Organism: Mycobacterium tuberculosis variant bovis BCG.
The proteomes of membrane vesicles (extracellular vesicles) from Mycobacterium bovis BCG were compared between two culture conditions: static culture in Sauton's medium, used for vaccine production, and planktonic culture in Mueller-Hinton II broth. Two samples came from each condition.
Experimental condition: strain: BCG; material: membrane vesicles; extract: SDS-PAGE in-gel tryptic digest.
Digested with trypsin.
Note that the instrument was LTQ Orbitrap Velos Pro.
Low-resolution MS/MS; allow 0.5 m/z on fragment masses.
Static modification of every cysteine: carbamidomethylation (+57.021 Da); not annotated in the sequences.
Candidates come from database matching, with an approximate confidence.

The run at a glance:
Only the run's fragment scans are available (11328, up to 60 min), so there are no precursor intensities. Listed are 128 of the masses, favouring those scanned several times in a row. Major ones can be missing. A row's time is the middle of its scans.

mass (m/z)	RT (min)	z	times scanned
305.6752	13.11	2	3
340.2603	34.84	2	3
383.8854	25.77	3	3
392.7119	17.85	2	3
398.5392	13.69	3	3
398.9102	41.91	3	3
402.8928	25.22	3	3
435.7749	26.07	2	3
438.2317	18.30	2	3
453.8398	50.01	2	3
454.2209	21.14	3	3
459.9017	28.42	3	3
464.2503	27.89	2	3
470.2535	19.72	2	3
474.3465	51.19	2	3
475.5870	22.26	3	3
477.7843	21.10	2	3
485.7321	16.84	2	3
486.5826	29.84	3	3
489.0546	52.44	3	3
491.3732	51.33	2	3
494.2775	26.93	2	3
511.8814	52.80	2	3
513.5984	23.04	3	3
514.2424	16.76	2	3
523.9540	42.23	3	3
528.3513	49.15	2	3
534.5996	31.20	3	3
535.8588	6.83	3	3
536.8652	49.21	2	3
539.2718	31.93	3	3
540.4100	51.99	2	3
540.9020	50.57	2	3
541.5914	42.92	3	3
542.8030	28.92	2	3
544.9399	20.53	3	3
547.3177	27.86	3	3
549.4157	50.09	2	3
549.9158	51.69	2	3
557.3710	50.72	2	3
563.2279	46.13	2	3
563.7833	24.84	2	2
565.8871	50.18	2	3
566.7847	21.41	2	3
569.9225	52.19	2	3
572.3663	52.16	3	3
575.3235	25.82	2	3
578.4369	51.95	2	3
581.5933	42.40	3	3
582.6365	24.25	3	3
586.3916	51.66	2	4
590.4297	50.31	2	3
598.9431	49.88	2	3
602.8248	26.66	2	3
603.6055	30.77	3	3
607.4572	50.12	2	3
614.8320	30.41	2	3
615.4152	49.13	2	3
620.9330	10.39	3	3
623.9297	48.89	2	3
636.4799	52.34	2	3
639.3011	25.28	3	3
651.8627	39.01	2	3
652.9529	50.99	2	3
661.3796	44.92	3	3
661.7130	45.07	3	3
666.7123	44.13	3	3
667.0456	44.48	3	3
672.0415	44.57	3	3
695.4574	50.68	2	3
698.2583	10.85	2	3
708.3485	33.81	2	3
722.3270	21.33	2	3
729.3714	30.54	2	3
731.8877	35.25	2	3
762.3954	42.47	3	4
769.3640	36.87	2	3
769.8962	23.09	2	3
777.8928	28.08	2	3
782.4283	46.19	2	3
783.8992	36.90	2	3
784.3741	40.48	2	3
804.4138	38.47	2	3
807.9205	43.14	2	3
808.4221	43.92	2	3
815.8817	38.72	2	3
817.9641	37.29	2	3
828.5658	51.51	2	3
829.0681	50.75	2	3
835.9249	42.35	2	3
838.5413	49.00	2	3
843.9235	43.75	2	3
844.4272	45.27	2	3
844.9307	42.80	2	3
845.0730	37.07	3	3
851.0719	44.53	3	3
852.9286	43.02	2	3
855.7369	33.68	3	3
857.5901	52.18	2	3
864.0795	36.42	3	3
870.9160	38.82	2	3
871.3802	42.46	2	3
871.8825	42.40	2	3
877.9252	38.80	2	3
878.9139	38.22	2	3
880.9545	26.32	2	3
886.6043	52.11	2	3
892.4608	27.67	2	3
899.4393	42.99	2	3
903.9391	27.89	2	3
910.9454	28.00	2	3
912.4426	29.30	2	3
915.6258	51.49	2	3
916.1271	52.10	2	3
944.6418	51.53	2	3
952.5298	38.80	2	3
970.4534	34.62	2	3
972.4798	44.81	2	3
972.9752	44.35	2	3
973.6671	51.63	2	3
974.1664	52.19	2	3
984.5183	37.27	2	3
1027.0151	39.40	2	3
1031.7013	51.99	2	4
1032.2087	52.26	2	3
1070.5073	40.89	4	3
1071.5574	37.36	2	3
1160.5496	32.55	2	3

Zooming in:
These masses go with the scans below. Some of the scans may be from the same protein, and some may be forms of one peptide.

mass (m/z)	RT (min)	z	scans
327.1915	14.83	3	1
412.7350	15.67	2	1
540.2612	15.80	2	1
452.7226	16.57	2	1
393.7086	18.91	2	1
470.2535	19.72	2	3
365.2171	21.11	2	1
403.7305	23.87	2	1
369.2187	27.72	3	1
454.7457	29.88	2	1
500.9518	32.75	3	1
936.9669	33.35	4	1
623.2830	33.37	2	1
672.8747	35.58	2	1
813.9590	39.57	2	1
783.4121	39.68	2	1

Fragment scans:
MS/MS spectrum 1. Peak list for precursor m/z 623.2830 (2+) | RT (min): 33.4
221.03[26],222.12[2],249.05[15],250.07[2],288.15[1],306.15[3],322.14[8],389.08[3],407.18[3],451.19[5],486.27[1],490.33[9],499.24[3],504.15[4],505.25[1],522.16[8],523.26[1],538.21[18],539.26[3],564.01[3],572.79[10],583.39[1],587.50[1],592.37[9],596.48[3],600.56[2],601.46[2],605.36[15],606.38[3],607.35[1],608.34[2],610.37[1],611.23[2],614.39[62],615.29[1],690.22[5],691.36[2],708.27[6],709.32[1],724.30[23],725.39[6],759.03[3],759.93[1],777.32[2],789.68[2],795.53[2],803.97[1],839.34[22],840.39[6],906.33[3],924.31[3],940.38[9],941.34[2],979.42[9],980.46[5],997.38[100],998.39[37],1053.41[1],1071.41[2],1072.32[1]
Peak labels: 322.14 is y2 +FR, 451.19 is y3 +E, 538.21 is y4 +S, 724.30 is y5 +W, 839.34 is y6 +D, 940.38 is y7 +T, 997.38 is y8 +G, 499.24 is y8(2+), 572.79 is y9(2+) +F, 249.05 is b2 +TF, 306.15 is b3 +G, 407.18 is b4 +T, 522.16 is b5 +D, 708.27 is b6 +W, 924.31 is b8 +SE, 1071.41 is b9 +F, 979.42 is y8-H2O, 490.33 is y8-H2O(2+), 389.08 is b4-H2O, 504.15 is b5-H2O, 690.22 is b6-H2O, 906.33 is b8-H2O, 221.03 is a2, 614.39 is precursor-H2O(2+), 505.25 is b5-H2O iso1, 523.26 is b5 iso1, 539.26 is y4 iso1, 691.36 is b6-H2O iso1, 709.32 is b6 iso1, 725.39 is y5 iso1, 840.39 is y6 iso1, 941.34 is y7 iso1, 998.39 is y8 iso1, 1072.32 is b9 iso1
Sequence: TFGTDWSEFR (0.99)
Protein: Lipoprotein LpqQ (lpqQ, A0A655JLU8)

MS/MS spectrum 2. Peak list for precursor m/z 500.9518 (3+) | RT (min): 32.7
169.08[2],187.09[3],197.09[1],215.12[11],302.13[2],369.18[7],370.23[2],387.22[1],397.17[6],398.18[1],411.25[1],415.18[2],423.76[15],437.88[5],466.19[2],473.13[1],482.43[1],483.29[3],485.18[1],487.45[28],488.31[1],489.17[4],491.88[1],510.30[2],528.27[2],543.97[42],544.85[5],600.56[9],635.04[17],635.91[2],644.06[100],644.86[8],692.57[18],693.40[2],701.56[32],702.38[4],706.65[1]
Peak labels: 437.88 is y7(2+), 487.45 is y8(2+) +V, 543.97 is y9(2+) +I, 600.56 is y10(2+) +L, 644.06 is y11(2+) +S, 701.56 is y12(2+) +D, 215.12 is b2 +VD, 635.04 is y11-H2O(2+), 423.76 is y11-H2O(3+), 692.57 is y12-H2O(2+), 397.17 is b4-H2O, 510.30 is b5-H2O, 187.09 is a2, 398.18 is b4-H2O iso1
Sequence: VDSLIVSIEDVRR (0.99)
Protein: Lipoprotein LpqQ (lpqQ, A0A655JLU8)

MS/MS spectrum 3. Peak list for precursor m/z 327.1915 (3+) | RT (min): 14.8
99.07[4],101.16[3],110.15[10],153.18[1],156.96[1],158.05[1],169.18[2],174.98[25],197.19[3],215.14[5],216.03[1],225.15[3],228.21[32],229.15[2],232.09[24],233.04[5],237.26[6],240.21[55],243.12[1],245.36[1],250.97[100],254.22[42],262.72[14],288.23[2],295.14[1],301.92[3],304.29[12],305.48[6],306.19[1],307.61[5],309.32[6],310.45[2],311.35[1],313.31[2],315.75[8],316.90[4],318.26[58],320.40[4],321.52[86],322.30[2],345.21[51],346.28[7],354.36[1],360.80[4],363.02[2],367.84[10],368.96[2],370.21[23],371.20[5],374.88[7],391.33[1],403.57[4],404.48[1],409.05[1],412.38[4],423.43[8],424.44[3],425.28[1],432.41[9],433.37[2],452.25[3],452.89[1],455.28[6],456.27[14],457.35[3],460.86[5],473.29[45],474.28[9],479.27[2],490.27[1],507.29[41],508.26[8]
Peak labels: 174.98 is y1 +R, 232.09 is y2 +G, 345.21 is y3 +L, 473.29 is y4 +Q, 237.26 is y4(2+), 370.21 is b4, 507.29 is b5 +H, 254.22 is b5(2+), 318.26 is b6(2+) +Q, 215.14 is y2-NH3, 456.27 is y4-NH3, 228.21 is a2, 321.52 is precursor-H2O(3+), 110.15 is imm(H), 371.20 is b4 iso1, 457.35 is y4-NH3 iso1, 474.28 is y4 iso1, 508.26 is b5 iso1
Sequence: RVGGHQLGR (0.99)
Protein: Uncharacterized protein (Q7BUC1)

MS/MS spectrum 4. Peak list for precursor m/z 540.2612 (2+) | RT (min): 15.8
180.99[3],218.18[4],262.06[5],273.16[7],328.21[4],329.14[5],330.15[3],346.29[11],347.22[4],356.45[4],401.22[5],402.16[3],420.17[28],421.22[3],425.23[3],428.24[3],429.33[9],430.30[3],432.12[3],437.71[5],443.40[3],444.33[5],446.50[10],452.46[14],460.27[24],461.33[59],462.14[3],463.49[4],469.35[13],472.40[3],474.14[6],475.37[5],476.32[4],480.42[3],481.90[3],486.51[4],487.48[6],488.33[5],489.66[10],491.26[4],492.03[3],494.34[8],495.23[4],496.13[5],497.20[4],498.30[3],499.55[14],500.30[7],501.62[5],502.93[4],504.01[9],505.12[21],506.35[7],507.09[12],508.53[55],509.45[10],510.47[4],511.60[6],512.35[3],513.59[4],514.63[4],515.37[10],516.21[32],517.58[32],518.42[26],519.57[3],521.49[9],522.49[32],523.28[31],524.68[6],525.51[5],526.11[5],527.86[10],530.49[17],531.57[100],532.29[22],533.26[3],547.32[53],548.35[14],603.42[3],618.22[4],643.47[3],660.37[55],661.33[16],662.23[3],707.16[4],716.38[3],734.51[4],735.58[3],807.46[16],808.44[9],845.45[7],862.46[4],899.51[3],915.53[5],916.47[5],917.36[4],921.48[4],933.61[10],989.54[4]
Peak labels: 218.18 is y2 +AK, 346.29 is y3 +Q, 460.27 is y4 +N, 547.32 is y5 +S, 660.37 is y6 +I, 807.46 is y7 +M(+15.99), 921.48 is y8 +N, 461.33 is y8(2+), 489.66 is y9(2+) +G, 273.16 is b3 +TGN, 420.17 is b4 +M(+15.99), 862.46 is b8, 328.21 is y3-H2O, 452.46 is y8-H2O(2+), 516.21 is b5-NH3, 716.38 is b7-H2O, 845.45 is b8-NH3, 916.47 is b9-NH3, 531.57 is precursor-H2O(2+), 421.22 is b4 iso1, 548.35 is y5 iso1, 661.33 is y6 iso1, 808.44 is y7 iso1
Sequence: TGNM(+15.99)ISNQAK (0.99)
Protein: ESX-1 secretion-associated protein EspE (espE, P9WJD3)

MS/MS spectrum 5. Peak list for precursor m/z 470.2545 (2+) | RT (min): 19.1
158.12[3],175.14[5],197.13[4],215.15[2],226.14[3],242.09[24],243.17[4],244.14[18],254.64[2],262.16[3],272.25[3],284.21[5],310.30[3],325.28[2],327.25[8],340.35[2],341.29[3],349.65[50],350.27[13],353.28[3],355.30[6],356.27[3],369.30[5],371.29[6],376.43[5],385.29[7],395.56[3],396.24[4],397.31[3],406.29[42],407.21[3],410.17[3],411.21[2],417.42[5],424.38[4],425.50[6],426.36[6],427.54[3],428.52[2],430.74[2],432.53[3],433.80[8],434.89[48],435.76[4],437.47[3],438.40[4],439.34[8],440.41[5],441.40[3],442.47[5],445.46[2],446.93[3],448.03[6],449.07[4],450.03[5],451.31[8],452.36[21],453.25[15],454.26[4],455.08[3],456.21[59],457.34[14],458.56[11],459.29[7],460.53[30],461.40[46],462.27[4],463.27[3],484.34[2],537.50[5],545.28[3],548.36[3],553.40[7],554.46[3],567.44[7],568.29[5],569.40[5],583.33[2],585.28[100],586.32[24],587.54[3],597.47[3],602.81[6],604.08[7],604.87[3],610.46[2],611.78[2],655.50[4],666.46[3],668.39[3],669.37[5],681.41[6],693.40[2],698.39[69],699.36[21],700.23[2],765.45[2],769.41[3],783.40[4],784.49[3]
Peak labels: 175.14 is y1 +R, 272.25 is y2 +P, 484.34 is y4 +PD, 783.40 is y7 +AID, 341.29 is b3 +RAI, 456.21 is b4 +D, 553.40 is b5 +P, 668.39 is b6 +D, 461.40 is precursor-H2O(2+), 457.34 is b4 iso1, 554.46 is b5 iso1
Sequence: RAIDPDPR (0.55)
Protein: Serine/threonine-protein kinase PknG (pknG, P9WI73), if the peptide is right

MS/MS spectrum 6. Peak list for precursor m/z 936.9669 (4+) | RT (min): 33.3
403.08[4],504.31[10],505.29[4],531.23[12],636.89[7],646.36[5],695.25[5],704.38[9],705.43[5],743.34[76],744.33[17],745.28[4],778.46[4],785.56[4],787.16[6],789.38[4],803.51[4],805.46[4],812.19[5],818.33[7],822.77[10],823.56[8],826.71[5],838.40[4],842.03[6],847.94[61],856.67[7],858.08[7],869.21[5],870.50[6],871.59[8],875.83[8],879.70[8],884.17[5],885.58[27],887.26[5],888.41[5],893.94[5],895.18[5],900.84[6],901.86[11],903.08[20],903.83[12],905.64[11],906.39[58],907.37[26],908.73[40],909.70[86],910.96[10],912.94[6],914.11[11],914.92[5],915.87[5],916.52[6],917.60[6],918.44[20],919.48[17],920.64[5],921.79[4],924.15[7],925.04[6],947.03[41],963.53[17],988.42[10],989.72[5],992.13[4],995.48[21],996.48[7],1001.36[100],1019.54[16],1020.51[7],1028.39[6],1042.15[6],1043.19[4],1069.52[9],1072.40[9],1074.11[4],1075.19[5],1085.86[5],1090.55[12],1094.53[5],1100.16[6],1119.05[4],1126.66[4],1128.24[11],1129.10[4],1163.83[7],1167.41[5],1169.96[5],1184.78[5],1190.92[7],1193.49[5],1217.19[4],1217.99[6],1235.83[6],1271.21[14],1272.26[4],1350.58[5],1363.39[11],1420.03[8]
Peak labels: 531.23 is y5, 646.36 is y6 +D, 743.34 is y7 +P, 906.39 is y8 +Y, 1019.54 is y9 +L, 1090.55 is y10 +A, 914.11 is b18(2+), 963.53 is b19(2+) +V, 1128.24 is b22(2+) +ETV, 1271.21 is b25(2+) +SQA, 847.94 is b25(3+), 885.58 is b26(3+) +I, 1363.39 is b27(2+) +A, 947.03 is b28(3+) +L, 1001.36 is b29(3+) +Y, 1069.52 is b21-H2O(2+), 744.33 is y7 iso1, 907.37 is y8 iso1, 1020.51 is y9 iso1
Sequence: SAGYHGVTDDLRPGGPVM(+15.99)VETVSQAIALYPDPSTAR via the M+1 peak (0.85)
Protein: Lipoprotein LpqQ (lpqQ, A0A655JLU8)

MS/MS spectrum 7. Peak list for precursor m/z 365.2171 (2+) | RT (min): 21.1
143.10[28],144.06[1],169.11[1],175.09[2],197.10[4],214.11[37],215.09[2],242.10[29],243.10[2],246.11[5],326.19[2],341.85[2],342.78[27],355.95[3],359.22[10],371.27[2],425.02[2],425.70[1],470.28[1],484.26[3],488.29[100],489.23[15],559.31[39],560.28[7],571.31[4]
Peak labels: 175.09 is y1 +R, 246.11 is y2 +A, 359.22 is y3 +L, 488.29 is y4 +E, 242.10 is b3 +LAG, 371.27 is b4 +E, 484.26 is b5 +L, 470.28 is y4-H2O, 214.11 is a3, 489.23 is y4 iso1
Sequence: LAGELAR (0.75); else LGAELAR (0.20)
These differ by one swap of neighbours.
Protein: FAD-binding domain (J8J21_01550, A0ABD4PTS8), if the peptide is right

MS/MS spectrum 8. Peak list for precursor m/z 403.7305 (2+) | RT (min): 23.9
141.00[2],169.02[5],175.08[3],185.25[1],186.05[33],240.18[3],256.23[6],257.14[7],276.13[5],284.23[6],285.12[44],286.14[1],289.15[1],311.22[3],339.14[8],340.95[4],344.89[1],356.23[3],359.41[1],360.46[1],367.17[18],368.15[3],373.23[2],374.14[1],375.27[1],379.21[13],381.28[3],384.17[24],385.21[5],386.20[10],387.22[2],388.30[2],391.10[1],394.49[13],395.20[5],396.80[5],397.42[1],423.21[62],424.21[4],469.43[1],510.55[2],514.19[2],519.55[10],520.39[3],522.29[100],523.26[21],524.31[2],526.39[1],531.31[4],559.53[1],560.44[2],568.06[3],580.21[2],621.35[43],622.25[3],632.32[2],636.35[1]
Peak labels: 175.08 is y1 +R, 276.13 is y2 +T, 423.21 is y3 +F, 522.29 is y4 +V, 621.35 is y5 +V, 311.22 is y5(2+), 186.05 is b2 +AN, 285.12 is b3 +V, 384.17 is b4 +V, 531.31 is b5 +F, 632.32 is b6 +T, 169.02 is b2-NH3, 367.17 is b4-NH3, 514.19 is b5-NH3, 257.14 is a3, 356.23 is a4, 394.49 is precursor-H2O(2+), 385.21 is b4 iso1, 424.21 is y3 iso1, 523.26 is y4 iso1, 622.25 is y5 iso1
Sequence: ANVVFTR (0.98)
Protein: Uncharacterized protein (Q7BUC1)

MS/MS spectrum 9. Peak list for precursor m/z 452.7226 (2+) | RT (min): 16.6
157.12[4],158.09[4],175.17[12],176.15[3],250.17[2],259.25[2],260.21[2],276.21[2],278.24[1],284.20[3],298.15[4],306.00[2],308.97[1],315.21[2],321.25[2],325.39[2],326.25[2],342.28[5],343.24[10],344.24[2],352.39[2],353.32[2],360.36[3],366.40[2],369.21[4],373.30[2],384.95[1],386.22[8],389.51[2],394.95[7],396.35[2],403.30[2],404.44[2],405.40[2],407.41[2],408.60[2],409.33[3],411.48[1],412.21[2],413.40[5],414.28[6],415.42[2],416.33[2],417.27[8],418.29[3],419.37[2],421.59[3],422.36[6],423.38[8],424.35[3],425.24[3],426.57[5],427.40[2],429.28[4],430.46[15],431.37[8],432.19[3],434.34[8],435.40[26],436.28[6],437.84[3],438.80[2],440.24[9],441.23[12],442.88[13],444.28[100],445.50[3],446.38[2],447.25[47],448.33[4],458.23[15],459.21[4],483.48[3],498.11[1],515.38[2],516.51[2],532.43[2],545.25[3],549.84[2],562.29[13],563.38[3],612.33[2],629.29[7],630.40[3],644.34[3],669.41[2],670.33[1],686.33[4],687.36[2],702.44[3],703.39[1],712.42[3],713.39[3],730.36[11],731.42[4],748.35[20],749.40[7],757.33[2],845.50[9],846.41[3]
Peak labels: 175.17 is y1 +R, 447.25 is y4 +GNT, 562.29 is y5 +D, 748.35 is y6 +W, 343.24 is b2 +RW, 458.23 is b3 +D, 629.29 is b5 +GN, 730.36 is b6 +T, 157.12 is y1-H2O, 429.28 is y4-H2O, 545.25 is y5-NH3, 440.24 is b3-H2O, 441.23 is b3-NH3, 612.33 is b5-NH3, 712.42 is b6-H2O, 315.21 is a2, 448.33 is y4 iso1, 459.21 is b3 iso1, 563.38 is y5 iso1, 630.40 is b5 iso1, 749.40 is y6 iso1
Sequence: RWDGNTR (0.99)
Protein: Uncharacterized protein (Q7BUC1)

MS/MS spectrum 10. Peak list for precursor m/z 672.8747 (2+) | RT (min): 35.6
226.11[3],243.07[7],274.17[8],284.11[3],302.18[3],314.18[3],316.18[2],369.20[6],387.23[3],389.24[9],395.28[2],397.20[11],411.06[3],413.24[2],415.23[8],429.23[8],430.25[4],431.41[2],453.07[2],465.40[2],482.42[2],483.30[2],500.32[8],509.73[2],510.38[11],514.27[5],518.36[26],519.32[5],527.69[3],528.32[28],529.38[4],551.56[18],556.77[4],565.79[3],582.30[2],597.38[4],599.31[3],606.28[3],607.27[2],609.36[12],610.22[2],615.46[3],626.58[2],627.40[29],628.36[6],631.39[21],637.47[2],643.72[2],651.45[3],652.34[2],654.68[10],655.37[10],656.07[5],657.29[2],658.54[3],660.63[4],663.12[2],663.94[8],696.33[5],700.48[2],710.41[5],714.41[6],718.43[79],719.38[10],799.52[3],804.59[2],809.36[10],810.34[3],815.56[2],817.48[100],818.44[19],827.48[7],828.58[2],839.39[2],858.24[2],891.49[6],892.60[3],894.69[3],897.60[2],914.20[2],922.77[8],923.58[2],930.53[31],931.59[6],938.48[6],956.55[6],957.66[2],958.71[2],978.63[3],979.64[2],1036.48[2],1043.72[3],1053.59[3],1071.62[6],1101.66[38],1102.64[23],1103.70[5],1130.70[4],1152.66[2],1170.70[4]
Peak labels: 389.24 is y3 +DVR, 518.36 is y4 +E, 631.39 is y5 +I, 718.43 is y6 +S, 817.48 is y7 +V, 930.53 is y8 +I, 1043.72 is y9 +L, 1130.70 is y10 +S, 302.18 is b3 +VDS, 415.23 is b4 +L, 528.32 is b5 +I, 627.40 is b6 +V, 714.41 is b7 +S, 827.48 is b8 +I, 956.55 is b9 +E, 1071.62 is b10 +D, 1170.70 is b11 +V, 284.11 is b3-H2O, 397.20 is b4-H2O, 510.38 is b5-H2O, 609.36 is b6-H2O, 696.33 is b7-H2O, 938.48 is b9-H2O, 1053.59 is b10-H2O, 1152.66 is b11-H2O, 387.23 is a4, 274.17 is y2 or a3, 500.32 is a5 or y4-H2O, 519.32 is y4 iso1, 529.38 is b5 iso1, 610.22 is b6-H2O iso1, 628.36 is b6 iso1, 719.38 is y6 iso1, 818.44 is y7 iso1, 828.58 is b8 iso1, 931.59 is y8 iso1, 957.66 is b9 iso1
Sequence: VDSLIVSIEDVR (0.99)
Protein: Lipoprotein LpqQ (lpqQ, A0A655JLU8)

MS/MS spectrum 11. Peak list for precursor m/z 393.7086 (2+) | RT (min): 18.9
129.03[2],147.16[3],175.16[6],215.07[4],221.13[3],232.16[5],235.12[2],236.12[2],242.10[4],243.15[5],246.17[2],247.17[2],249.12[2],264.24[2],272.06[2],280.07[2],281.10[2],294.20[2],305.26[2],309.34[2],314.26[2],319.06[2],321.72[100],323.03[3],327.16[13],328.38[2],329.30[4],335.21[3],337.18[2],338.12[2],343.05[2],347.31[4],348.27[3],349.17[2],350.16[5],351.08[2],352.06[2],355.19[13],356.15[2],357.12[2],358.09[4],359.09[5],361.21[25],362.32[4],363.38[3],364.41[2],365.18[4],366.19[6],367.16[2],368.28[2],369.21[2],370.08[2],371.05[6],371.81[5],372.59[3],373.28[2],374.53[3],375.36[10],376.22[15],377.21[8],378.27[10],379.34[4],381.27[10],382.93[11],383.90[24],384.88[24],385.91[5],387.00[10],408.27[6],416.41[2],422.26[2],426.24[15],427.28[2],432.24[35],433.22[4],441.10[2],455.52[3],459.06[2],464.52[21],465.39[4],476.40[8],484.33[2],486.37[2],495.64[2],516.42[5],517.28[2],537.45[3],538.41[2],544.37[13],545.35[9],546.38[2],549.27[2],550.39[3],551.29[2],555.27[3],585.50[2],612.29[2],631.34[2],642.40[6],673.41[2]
Peak labels: 175.16 is y1 +R, 232.16 is y2 +G, 361.21 is y3 +E, 432.24 is y4 +A, 545.35 is y5 +L, 642.40 is y6 +P, 321.72 is y6(2+), 242.10 is b3 +SGP, 355.19 is b4 +L, 426.24 is b5 +A, 555.27 is b6 +E, 337.18 is b4-H2O, 408.27 is b5-H2O, 356.15 is b4 iso1, 362.32 is y3 iso1, 427.28 is b5 iso1, 433.22 is y4 iso1, 546.38 is y5 iso1
Sequence: SGPLAEGR (0.99)
Protein: Integral membrane protein (A4S10_01296, A0A045JV63)

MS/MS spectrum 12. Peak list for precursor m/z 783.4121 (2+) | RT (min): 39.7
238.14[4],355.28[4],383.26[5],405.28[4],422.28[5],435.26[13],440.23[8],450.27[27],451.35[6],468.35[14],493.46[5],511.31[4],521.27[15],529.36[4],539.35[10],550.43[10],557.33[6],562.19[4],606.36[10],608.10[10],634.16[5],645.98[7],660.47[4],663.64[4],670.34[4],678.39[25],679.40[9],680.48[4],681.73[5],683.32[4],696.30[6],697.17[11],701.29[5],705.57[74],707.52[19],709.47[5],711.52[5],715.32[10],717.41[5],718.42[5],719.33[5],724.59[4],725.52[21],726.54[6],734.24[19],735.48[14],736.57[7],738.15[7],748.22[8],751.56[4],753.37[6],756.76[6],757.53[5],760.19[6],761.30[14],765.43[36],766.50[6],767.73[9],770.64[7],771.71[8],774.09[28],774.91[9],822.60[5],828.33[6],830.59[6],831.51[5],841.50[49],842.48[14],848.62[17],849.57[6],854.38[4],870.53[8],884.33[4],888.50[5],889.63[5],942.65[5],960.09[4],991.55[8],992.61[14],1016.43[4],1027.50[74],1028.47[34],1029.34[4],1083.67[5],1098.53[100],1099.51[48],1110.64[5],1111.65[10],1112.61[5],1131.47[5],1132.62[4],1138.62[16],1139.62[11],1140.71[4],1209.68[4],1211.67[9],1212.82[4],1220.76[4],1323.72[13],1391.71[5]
Peak labels: 435.26 is y3 +FLR, 550.43 is y4 +D, 678.39 is y5 +Q, 841.50 is y6 +Y, 1027.50 is y7 +W, 1098.53 is y8 +A, 1211.67 is y9 +I, 606.36 is y9(2+), 705.57 is y11(2+) +PT, 734.24 is y12(2+) +G, 355.28 is b4, 468.35 is b5 +I, 539.35 is b6 +A, 725.52 is b7 +W, 888.50 is b8 +Y, 660.47 is y5-H2O, 450.27 is b5-H2O, 521.27 is b6-H2O, 870.53 is b8-H2O, 440.23 is a5, 511.31 is a6, 451.35 is b5-H2O iso1, 679.40 is y5 iso1, 726.54 is b7 iso1, 842.48 is y6 iso1, 1028.47 is y7 iso1, 1099.51 is y8 iso1, 1212.82 is y9 iso1
Sequence: VGPTIAWYQDFLR (0.99)
Protein: Probable arabinosyltransferase A (embA, P9WNL9)

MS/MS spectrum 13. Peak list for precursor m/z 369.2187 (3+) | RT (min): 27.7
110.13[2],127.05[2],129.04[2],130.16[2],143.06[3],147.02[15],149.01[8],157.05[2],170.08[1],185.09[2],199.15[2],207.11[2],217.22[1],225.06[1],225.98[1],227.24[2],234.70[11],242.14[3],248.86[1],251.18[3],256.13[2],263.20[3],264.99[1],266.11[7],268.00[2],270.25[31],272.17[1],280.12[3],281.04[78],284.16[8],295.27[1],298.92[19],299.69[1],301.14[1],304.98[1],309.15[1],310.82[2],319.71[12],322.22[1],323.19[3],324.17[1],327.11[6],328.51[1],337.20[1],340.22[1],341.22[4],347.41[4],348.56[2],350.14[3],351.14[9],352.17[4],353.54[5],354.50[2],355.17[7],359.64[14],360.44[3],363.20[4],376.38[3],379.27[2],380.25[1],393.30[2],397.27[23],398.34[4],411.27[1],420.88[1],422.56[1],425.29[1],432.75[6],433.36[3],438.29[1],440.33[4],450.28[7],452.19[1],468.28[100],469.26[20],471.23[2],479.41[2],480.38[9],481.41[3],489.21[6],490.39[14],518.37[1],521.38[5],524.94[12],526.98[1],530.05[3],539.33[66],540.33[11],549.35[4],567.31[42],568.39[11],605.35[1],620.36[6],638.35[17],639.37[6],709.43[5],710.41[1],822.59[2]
Peak labels: 567.31 is y4, 539.33 is b5, 270.25 is b5(2+), 234.70 is b4(2+) or y3(2+), 319.71 is y5(2+) or b6(2+), 468.28 is y3 or b4, 638.35 is y5 or b6, 540.33 is b5 iso1, 568.39 is y4 iso1
Sequence: RVDPAVHRR (0.40)
Protein: Uncharacterized protein (ERS027661_03570, A0A655AHK5), if the peptide is right

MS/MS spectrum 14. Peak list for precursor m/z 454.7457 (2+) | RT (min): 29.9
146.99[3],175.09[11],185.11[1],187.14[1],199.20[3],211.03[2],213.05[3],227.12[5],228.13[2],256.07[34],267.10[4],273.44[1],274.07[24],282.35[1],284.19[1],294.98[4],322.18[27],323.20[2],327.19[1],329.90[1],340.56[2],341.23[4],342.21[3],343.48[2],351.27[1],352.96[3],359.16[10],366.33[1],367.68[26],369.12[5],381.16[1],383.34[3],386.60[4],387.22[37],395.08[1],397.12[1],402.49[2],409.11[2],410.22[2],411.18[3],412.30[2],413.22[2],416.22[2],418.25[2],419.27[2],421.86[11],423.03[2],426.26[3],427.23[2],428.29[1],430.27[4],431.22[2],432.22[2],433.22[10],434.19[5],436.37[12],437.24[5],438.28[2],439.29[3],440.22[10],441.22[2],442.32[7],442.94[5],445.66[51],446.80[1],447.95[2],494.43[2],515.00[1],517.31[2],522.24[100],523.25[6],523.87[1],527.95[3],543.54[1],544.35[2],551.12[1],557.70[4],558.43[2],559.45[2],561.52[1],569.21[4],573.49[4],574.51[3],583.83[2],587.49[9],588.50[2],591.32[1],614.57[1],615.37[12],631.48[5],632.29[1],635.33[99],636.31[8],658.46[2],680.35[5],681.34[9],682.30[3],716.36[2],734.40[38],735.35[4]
Peak labels: 322.18 is y2 +FR, 522.24 is y4 +AE, 635.33 is y5 +L, 734.40 is y6 +V, 367.68 is y6(2+), 274.07 is b3 +SSV, 387.22 is b4 +L, 433.22 is y3-H2O, 256.07 is b3-H2O, 369.12 is b4-H2O, 440.22 is b5-H2O, 569.21 is b6-H2O, 146.99 is a2, 430.27 is a5, 175.09 is b2 or y1, 445.66 is precursor-H2O(2+), 441.22 is b5-H2O iso1, 523.25 is y4 iso1, 636.31 is y5 iso1, 735.35 is y6 iso1
Sequence: SSVLAEFR (0.99)
Protein: CPBP family intramembrane metalloprotease (DSJ38_15205, A0AB73YKA3)

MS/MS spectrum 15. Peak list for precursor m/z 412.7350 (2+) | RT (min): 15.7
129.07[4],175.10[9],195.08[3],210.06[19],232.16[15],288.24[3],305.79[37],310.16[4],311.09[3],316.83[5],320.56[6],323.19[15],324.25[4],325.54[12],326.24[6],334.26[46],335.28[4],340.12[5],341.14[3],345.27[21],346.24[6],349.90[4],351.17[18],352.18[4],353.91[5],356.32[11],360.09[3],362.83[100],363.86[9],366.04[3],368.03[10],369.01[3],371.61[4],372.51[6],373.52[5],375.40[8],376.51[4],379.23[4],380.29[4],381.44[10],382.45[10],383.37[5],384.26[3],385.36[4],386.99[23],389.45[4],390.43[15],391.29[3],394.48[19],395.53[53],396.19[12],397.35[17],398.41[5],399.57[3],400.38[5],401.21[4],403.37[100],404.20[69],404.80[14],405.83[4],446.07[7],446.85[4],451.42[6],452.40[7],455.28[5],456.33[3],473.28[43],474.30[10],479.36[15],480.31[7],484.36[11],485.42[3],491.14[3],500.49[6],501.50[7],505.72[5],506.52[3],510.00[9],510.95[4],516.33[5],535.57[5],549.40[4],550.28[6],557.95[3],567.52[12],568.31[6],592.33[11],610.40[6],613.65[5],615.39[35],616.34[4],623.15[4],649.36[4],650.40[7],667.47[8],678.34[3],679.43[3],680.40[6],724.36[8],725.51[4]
Peak labels: 175.10 is y1 +R, 232.16 is y2 +G, 345.27 is y3 +L, 473.28 is y4 +Q, 610.40 is y5 +H, 305.79 is y5(2+), 667.47 is y6 +G, 334.26 is y6(2+), 724.36 is y7 +G, 362.83 is y7(2+), 351.17 is b4, 479.36 is b5 +Q, 592.33 is b6 +L, 129.07 is a2, 323.19 is a4, 403.37 is precursor-H2O(2+), 352.18 is b4 iso1, 474.30 is y4 iso1, 725.51 is y7 iso1
Sequence: VGGHQLGR via the M+1 peak (0.99)
Protein: Uncharacterized protein (Q7BUC1)

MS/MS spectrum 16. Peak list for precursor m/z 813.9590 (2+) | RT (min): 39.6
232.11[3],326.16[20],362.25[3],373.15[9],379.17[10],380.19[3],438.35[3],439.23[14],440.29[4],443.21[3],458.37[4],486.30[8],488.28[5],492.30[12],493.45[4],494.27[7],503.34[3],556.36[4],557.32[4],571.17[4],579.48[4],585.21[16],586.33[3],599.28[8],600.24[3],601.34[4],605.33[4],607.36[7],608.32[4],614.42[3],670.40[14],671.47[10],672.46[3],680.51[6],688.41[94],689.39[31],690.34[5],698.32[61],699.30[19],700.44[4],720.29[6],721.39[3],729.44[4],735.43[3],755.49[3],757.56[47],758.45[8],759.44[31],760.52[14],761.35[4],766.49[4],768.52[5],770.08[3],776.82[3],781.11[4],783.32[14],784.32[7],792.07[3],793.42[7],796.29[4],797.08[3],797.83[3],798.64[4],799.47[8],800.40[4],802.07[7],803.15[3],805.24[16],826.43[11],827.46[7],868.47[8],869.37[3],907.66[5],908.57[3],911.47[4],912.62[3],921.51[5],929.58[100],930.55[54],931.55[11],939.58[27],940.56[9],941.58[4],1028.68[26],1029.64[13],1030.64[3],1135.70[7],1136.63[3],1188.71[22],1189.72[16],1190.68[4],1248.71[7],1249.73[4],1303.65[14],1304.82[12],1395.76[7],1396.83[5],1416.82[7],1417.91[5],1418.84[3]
Peak labels: 232.11 is y2 +GR, 379.17 is y3 +F, 492.30 is y4 +L, 688.41 is y6 +PV, 759.44 is y7 +A, 929.58 is y9 +IG, 1028.68 is y10 +V, 1188.71 is y11 +C, 1303.65 is y12 +D, 1416.82 is y13 +L, 757.56 is y14(2+) +P, 439.23 is b4, 599.28 is b5 +C, 698.32 is b6 +V, 868.47 is b8 +IG, 939.58 is b9 +A, 1135.70 is b11 +PV, 1248.71 is b12 +L, 1395.76 is b13 +F, 362.25 is y3-NH3, 799.47 is y8-NH3, 793.42 is b7-H2O, 921.51 is b9-H2O, 670.40 is a6 or y6-H2O, 805.24 is precursor-H2O(2+), 440.29 is b4 iso1, 493.45 is y4 iso1, 600.24 is b5 iso1, 689.39 is y6 iso1, 699.30 is b6 iso1, 760.52 is y7 iso1, 800.40 is y8-NH3 iso1, 869.37 is b8 iso1, 930.55 is y9 iso1, 940.56 is b9 iso1, 1029.64 is y10 iso1, 1136.63 is b11 iso1, 1189.72 is y11 iso1, 1249.73 is b12 iso1, 1304.82 is y12 iso1, 1396.83 is b13 iso1, 1417.91 is y13 iso1
Sequence: LPLDCVIGAPVLFGR (0.99)
Protein: Uncharacterized protein (Q7BUC1)

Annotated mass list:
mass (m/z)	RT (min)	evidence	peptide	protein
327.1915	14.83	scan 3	RVGGHQLGR	Uncharacterized protein (Q7BUC1)
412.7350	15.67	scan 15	VGGHQLGR via the M+1 peak	Uncharacterized protein (Q7BUC1)
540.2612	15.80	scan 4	TGNM(+15.99)ISNQAK	espE
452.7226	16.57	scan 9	RWDGNTR	Uncharacterized protein (Q7BUC1)
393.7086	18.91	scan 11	SGPLAEGR	Integral membrane protein (A0A045JV63)
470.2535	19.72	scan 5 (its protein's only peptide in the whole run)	RAIDPDPR (uncertain)	pknG, if the peptide is right (rests on one peptide)
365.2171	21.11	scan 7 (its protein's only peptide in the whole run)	LAGELAR (uncertain)	FAD-binding domain (A0ABD4PTS8), if the peptide is right (rests on one peptide)
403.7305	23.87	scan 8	ANVVFTR	Uncharacterized protein (Q7BUC1)
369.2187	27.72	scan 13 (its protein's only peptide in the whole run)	RVDPAVHRR (only a guess)	Uncharacterized protein (A0A655AHK5), if the peptide is right (rests on one peptide)
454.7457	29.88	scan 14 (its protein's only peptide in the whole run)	SSVLAEFR	CPBP family intramembrane metalloprotease (A0AB73YKA3) (rests on one peptide)
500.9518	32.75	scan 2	VDSLIVSIEDVRR	lpqQ
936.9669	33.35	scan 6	SAGYHGVTDDLRPGGPVM(+15.99)VETVSQAIALYPDPSTAR via the M+1 peak	lpqQ
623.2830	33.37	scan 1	TFGTDWSEFR	lpqQ
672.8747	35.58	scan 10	VDSLIVSIEDVR	lpqQ
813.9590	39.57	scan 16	LPLDCVIGAPVLFGR	Uncharacterized protein (Q7BUC1)
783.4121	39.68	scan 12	VGPTIAWYQDFLR	embA

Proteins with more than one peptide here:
- Scans 1, 2, 6 and 10: 4 peptides of Lipoprotein LpqQ (lpqQ, A0A655JLU8). These scans cover residues 41-53 and 91-136 of its 214 residues.
- Scans 3, 8, 9, 15 and 16: 5 peptides of Uncharacterized protein (Q7BUC1). These scans cover residues 63-84, 129-137 and 157-163 of its 169 residues.